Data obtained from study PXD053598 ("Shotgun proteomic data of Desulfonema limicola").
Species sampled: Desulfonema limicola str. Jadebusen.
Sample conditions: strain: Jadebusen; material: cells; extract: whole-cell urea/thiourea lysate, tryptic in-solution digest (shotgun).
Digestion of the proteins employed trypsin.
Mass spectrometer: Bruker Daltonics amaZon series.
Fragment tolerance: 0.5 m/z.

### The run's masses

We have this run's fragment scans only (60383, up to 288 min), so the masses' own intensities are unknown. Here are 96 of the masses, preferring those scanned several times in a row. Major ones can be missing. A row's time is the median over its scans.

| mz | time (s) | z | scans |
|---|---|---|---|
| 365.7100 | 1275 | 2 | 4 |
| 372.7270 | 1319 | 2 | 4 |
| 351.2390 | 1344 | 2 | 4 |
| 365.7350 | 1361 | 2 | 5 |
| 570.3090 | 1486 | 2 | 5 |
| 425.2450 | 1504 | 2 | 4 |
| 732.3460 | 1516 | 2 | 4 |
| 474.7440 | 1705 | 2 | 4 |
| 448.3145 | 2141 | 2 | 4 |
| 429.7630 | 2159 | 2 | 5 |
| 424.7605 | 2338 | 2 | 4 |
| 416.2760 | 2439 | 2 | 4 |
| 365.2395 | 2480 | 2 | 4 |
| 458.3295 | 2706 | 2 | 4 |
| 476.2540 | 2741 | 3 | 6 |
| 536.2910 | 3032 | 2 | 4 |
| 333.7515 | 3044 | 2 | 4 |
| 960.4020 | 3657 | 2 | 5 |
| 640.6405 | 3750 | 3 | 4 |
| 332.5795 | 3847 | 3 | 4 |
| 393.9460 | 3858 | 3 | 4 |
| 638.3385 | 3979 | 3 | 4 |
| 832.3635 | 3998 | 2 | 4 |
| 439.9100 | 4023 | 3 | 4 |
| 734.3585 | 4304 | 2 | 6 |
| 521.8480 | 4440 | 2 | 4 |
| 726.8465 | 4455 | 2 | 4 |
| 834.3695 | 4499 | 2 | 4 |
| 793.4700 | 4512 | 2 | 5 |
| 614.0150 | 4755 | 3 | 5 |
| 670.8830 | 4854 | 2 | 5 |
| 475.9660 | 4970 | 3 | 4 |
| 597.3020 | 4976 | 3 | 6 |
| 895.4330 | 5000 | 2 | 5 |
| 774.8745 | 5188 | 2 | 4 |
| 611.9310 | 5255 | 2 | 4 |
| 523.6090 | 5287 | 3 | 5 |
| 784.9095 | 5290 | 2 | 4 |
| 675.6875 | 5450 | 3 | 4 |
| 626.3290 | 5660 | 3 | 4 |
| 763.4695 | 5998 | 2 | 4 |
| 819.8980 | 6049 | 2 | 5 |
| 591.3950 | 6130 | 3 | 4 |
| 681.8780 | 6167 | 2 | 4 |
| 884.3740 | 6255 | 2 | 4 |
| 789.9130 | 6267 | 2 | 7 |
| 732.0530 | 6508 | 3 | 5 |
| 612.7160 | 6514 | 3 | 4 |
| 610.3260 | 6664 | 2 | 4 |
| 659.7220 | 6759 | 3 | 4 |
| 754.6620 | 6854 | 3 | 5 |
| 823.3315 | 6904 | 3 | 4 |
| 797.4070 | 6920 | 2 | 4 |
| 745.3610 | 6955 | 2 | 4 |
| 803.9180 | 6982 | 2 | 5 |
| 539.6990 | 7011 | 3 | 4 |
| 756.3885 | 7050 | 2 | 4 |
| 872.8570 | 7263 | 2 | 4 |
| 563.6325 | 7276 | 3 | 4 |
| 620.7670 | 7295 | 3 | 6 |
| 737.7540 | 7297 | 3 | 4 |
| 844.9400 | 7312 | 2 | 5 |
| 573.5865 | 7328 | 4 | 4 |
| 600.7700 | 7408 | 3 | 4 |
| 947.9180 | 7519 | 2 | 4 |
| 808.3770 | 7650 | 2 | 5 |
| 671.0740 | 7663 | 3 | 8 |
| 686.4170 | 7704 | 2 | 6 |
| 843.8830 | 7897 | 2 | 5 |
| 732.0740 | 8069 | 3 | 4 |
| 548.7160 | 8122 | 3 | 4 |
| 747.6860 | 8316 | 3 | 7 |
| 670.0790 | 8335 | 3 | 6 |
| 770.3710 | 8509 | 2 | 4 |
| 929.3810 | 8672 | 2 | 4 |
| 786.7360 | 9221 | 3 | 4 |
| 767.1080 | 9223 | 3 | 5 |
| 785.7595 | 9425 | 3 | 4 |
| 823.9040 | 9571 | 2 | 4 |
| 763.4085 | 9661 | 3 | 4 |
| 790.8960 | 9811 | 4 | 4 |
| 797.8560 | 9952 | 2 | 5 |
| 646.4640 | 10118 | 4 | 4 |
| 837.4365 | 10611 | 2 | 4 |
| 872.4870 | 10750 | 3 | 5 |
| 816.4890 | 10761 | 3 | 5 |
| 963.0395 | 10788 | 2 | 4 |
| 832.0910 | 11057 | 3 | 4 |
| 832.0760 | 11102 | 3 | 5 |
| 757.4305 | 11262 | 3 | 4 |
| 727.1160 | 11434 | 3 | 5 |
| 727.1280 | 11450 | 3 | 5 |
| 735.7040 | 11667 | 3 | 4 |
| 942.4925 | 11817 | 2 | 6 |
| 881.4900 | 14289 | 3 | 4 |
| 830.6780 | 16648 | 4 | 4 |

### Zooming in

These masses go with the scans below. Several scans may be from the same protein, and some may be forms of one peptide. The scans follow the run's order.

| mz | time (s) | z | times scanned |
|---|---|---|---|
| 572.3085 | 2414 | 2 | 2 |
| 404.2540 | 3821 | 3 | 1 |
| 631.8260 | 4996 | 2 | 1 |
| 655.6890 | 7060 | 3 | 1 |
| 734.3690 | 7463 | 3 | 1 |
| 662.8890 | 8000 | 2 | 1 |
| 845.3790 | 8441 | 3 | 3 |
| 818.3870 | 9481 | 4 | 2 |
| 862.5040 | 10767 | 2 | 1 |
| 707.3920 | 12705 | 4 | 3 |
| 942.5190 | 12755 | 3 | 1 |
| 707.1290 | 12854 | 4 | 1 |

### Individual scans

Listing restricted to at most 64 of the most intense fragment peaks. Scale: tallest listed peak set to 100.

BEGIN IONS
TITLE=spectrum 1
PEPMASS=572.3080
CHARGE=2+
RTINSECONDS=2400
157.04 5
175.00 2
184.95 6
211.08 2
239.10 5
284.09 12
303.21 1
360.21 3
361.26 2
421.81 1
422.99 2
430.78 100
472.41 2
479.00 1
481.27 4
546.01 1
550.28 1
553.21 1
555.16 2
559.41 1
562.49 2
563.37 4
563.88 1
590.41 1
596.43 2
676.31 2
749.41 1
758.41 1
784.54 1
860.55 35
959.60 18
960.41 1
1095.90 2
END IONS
Explained peaks:
175.00	y1
184.95	b2
284.09	b3
303.21	y2
360.21	y3
430.78	y9++
563.37	p-H2O++
596.43	b7
860.55	y9
959.60	y10
960.41	y10 isotope
Candidate: AIVPSGASTGQR (99%)

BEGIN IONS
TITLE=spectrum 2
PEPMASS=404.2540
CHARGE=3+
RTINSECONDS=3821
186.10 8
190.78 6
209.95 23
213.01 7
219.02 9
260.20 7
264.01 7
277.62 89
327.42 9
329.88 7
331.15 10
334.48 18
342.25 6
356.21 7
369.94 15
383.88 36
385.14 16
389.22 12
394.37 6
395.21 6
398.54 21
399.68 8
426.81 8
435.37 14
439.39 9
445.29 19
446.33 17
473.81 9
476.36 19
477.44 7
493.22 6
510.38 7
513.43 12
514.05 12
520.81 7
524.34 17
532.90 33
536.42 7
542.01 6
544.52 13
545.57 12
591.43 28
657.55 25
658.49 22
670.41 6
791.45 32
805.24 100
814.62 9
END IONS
Explained peaks:
186.10	b2
260.20	y2
277.62	b5++
331.15	y3
334.48	b6++
342.25	b3
383.88	b7++
398.54	p-H2O+++
435.37	y8++
439.39	b4
445.29	y4
476.36	b9++
513.43	y9++
532.90	b10++
536.42	b5-H2O
544.52	y5
657.55	y6
Candidate: GKRPDIVNAIK (99%)

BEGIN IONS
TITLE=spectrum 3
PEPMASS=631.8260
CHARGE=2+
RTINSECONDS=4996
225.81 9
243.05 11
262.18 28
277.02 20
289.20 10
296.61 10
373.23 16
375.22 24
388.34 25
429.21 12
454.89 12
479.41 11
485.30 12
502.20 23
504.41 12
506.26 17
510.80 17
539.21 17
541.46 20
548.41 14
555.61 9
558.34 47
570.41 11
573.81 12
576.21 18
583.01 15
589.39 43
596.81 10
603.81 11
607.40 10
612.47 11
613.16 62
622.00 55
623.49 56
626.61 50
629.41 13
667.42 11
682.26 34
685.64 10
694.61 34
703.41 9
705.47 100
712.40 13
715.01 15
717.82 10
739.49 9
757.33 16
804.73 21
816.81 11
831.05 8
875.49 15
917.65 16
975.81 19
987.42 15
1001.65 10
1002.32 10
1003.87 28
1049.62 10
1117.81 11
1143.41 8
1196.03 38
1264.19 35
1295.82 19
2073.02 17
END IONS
Explained peaks:
262.18	y2
375.22	y3
388.34	b3
502.20	y9++
506.26	y4
541.46	b5-NH3
558.34	b5
612.47	b6-NH3
629.41	b6
705.47	y6
739.49	b7-H2O
757.33	b7
804.73	y7
875.49	y8
1001.65	b9
Candidate: VC(cam)QAVAQMLSR (99%)

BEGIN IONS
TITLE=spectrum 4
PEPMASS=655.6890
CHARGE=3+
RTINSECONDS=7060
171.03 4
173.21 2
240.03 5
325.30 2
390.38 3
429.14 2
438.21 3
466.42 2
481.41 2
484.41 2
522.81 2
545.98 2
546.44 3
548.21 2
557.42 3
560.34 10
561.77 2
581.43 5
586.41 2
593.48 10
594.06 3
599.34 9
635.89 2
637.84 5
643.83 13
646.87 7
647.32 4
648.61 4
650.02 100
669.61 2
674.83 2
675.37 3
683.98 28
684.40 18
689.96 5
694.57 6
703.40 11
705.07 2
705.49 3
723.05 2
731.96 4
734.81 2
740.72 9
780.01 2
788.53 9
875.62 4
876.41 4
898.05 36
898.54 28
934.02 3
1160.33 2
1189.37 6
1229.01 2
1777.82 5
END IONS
Explained peaks:
171.03	b2
240.03	b3-H2O
390.38	y4
438.21	y9++
560.34	y6
581.43	b6-H2O
599.34	b6
637.84	b13-H2O++
646.87	b13++
650.02	p-H2O+++
683.98	y14++
694.57	b14-H2O++
703.40	b14++
740.72	y15++
788.53	y8 or b16++
875.62	y9
898.05	y18++
Candidate: VASIDIPVHSASDLGIDAGK (99%)

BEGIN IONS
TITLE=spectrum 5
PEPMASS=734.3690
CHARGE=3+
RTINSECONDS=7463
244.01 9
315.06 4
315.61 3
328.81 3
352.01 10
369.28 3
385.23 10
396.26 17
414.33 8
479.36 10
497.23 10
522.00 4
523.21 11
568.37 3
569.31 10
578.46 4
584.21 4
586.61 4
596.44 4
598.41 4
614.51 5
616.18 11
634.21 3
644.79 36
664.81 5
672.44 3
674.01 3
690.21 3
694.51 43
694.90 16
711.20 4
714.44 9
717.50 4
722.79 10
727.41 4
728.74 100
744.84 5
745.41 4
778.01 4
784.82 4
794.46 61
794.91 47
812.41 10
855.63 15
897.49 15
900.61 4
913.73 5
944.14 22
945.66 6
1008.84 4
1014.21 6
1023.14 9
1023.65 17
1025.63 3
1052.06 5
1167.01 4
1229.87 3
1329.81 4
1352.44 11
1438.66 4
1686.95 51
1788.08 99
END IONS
Explained peaks:
315.06	b4
396.26	b5-H2O
414.33	b5
497.23	b6-H2O or y13+++
596.44	b7-H2O
614.51	b7
616.18	y10++
644.79	y11++
672.44	y5
694.51	y12++
728.74	p-H2O+++
744.84	y13++
794.46	y14++
855.63	y7-NH3
913.73	b10
944.14	y17++
1023.14	y19++
1329.81	b14
1686.95	y15
1788.08	y16
Candidate: VGGTVTVVTVGDDEAEEVLRR (99%)

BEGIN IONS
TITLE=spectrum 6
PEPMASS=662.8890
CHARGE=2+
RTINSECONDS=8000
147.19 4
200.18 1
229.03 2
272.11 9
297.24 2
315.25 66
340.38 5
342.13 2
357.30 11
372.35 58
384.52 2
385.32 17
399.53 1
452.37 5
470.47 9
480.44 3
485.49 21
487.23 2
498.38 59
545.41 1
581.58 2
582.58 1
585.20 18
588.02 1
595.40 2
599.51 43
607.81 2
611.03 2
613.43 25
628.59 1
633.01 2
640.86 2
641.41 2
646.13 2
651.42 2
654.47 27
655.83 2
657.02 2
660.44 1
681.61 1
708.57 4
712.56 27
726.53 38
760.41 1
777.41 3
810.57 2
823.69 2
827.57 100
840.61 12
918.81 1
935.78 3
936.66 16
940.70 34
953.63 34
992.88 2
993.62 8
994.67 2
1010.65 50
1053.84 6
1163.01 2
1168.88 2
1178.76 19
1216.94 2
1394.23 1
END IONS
Explained peaks:
147.19	y1
272.11	b3
315.25	y3
357.30	a4
372.35	y4
385.32	b4
470.47	a5
480.44	b5-H2O
485.49	y5
498.38	b5
585.20	y11++
599.51	y6
613.43	b6
708.57	b7-H2O
712.56	y7
726.53	b7
827.57	y8
840.61	b8
935.78	b9-H2O
936.66	b9-NH3
940.70	y9
953.63	b9
993.62	b10-NH3
994.67	b10-NH3 isotope
1010.65	b10
1053.84	y10
1168.88	y11
1178.76	b12
Candidate: GVDLIDINLGPAK (99%)

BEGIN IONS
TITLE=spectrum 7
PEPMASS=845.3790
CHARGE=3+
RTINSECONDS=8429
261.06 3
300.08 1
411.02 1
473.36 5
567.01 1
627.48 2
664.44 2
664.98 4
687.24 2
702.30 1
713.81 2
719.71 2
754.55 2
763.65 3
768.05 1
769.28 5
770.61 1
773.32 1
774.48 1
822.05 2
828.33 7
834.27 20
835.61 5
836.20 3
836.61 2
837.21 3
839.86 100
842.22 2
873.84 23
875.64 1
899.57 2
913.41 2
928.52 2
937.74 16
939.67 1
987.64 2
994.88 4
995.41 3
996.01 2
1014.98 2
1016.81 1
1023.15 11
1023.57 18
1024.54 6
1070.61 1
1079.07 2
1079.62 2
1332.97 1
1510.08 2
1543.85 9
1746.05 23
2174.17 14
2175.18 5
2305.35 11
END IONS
Explained peaks:
473.36	b4-NH3
719.71	y19-H2O+++
769.28	y20+++
839.86	p-H2O+++
873.84	y15++
899.57	y7-NH3
937.74	y16++
994.88	y17++
1023.15	y18++
1746.05	y15
2174.17	y19
2175.18	y19 isotope
2305.35	y20
Candidate: QTMEGNQPDMASLSQELQHYVK (90%)

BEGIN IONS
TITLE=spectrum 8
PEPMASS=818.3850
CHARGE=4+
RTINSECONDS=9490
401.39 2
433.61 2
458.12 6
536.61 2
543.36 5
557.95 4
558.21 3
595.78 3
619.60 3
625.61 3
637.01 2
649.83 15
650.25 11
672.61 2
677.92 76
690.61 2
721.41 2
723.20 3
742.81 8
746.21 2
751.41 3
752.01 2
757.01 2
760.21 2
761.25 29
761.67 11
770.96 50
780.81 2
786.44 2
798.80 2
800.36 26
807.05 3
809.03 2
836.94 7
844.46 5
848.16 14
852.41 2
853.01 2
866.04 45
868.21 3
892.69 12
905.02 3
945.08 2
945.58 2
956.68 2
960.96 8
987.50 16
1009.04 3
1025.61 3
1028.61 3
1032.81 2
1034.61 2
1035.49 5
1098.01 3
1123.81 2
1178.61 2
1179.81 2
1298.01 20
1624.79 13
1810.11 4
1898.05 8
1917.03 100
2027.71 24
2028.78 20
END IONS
Explained peaks:
458.12	y7++
543.36	y9++
557.95	y14+++
595.78	y15+++
677.92	y12++
760.21	y19+++
770.96	y13++
800.36	b15++ or y6-H2O
848.16	y22-NH3+++ or y22-H2O+++
866.04	b16++
892.69	y15++
987.50	b18++
1028.61	y8
1917.03	b17
Candidate: MVPLAAEHGSDFC(cam)ALMWGPDGLPRDENER (99%)

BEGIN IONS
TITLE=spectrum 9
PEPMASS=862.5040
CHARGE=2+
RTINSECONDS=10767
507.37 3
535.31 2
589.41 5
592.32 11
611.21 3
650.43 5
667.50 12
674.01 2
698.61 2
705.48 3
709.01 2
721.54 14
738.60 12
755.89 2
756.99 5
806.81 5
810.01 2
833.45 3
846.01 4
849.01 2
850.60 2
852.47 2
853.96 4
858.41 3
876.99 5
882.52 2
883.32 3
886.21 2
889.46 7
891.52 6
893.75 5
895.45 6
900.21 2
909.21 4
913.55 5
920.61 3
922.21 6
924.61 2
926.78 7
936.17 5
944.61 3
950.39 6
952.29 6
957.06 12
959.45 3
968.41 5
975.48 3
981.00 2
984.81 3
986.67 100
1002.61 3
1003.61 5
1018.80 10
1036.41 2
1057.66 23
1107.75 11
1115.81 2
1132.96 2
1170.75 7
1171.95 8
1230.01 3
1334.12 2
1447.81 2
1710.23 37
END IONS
Explained peaks:
535.31	y5
592.32	y6
650.43	b6-NH3
667.50	b6
705.48	y7
721.54	b7-NH3
738.60	b7
986.67	y10
1002.61	b10-NH3
1057.66	y11
1115.81	b11-NH3
1170.75	y12
Candidate: NVINIIAPAILGMDAAK (99%)

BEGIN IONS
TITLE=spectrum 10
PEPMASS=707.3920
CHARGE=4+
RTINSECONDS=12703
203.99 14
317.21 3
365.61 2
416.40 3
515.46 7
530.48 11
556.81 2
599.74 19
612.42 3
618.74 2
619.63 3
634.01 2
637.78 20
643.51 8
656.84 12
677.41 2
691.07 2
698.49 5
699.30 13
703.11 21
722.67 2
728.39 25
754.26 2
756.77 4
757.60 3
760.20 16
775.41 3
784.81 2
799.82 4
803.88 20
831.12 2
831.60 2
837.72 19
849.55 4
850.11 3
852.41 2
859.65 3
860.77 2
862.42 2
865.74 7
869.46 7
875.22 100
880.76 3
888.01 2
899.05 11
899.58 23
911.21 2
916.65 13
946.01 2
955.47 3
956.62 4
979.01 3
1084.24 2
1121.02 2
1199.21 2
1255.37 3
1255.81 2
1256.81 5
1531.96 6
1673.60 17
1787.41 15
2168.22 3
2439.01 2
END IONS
Explained peaks:
203.99	y2
317.21	y3
416.40	y4
515.46	y10++
530.48	y5
599.74	b15+++
618.74	b11++
637.78	b16+++
643.51	y6
656.84	b17+++
703.11	p-H2O++++
728.39	b19+++
756.77	b13++
760.20	b20-H2O+++
849.55	b14++
859.65	y8
860.77	y8 isotope
875.22	b23+++
899.05	b15++
916.65	y9
955.47	b16++
1255.37	b22++
Candidate: LKDVLRPLGENEFWVIGESLNVIGK via the M+1 peak (95%)

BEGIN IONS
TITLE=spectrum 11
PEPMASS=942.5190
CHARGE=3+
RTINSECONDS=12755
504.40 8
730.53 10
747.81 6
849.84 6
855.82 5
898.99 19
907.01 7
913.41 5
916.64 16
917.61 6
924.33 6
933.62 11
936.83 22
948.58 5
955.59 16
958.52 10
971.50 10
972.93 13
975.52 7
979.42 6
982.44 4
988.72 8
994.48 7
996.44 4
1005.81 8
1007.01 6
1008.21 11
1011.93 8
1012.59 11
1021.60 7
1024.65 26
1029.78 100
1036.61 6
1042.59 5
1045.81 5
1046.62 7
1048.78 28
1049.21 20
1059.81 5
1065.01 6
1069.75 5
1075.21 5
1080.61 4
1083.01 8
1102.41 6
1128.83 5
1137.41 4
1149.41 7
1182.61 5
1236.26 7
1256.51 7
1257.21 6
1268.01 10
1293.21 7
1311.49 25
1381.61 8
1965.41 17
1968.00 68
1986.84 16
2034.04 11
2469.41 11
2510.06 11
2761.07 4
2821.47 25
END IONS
Explained peaks:
730.53	y7
849.84	b14++
898.99	b15++
916.64	y9
936.83	p-H2O+++
955.59	b16++
1012.59	y10-NH3
1029.78	y10
1048.78	b18++
1128.83	y11
1311.49	b23++
2469.41	y22
Candidate: LKDVLRPLGENEFWVIGESLNVIGK (90%)

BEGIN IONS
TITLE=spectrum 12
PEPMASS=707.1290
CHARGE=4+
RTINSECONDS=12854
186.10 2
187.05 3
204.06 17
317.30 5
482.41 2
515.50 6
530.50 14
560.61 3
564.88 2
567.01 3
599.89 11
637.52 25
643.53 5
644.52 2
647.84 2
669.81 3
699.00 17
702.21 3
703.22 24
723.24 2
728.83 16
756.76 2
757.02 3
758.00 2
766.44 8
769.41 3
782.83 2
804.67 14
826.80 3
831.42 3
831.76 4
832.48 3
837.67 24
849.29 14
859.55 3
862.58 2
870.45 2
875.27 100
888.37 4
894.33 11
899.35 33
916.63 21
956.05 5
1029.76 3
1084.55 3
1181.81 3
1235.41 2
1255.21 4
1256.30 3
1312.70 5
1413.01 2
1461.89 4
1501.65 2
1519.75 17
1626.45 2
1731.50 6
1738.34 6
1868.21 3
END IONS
Same neutral mass as scan 11, at another charge, but 2 min later. Shared peaks include that scan's b15++, y9 and y10.
Explained peaks:
204.06	y2
317.30	y3
515.50	y10++
530.50	y5
599.89	b15+++
637.52	b16+++
643.53	y6
644.52	y6 isotope
728.83	b19+++
756.76	b13++
766.44	b20+++
804.67	b7-H2O
849.29	b14++
859.55	y8
875.27	b23+++
899.35	b15++
916.63	y9
1029.76	y10
1235.41	y22++
1255.21	b22++
1461.89	y13
Candidate: LKDVLRPLGENEFWVIGESLNVIGK (99%)

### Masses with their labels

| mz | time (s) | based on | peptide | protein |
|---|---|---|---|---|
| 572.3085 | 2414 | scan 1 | AIVPSGASTGQR | eno |
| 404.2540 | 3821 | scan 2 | GKRPDIVNAIK | Pterin-binding domain-containing protein (A0A975B947) |
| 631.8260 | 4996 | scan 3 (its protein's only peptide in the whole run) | VC(cam)QAVAQMLSR | Extracellular solute-binding protein, family 5 (A0A975BCM1) (rests on one peptide) |
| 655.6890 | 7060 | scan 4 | VASIDIPVHSASDLGIDAGK | etfB1 |
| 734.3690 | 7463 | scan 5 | VGGTVTVVTVGDDEAEEVLRR | etfB1 |
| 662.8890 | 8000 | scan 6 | GVDLIDINLGPAK | Pterin-binding domain-containing protein (A0A975B947) |
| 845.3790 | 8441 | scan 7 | QTMEGNQPDMASLSQELQHYVK | Pterin-binding domain-containing protein (A0A975B947) |
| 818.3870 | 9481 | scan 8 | MVPLAAEHGSDFC(cam)ALMWGPDGLPRDENER | Pterin-binding domain-containing protein (A0A975B947) |
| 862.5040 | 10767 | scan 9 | NVINIIAPAILGMDAAK | eno |
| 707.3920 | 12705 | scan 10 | LKDVLRPLGENEFWVIGESLNVIGK via the M+1 peak | Pterin-binding domain-containing protein (A0A975B947) |
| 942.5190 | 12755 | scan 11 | LKDVLRPLGENEFWVIGESLNVIGK | Pterin-binding domain-containing protein (A0A975B947) |
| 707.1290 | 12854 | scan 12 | LKDVLRPLGENEFWVIGESLNVIGK | Pterin-binding domain-containing protein (A0A975B947) |

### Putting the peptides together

- Scans 1 and 9: 2 peptides of Enolase (eno, A0A975BAD1). These scans cover residues 35-46 and 70-86 of its 425 residues.
- Scans 2, 6, 7, 8, 10, 11 and 12: 5 peptides of Pterin-binding domain-containing protein (dnl_32590, A0A975B947). These scans cover residues 4-28, 53-65, 124-152 and 258-290 of its 308 residues.
- Scans 4 and 5: 2 peptides of Electron transfer flavoprotein, subunit beta (etfB1, A0A975B9Z9). These scans cover residues 54-74 and 197-216 of its 263 residues.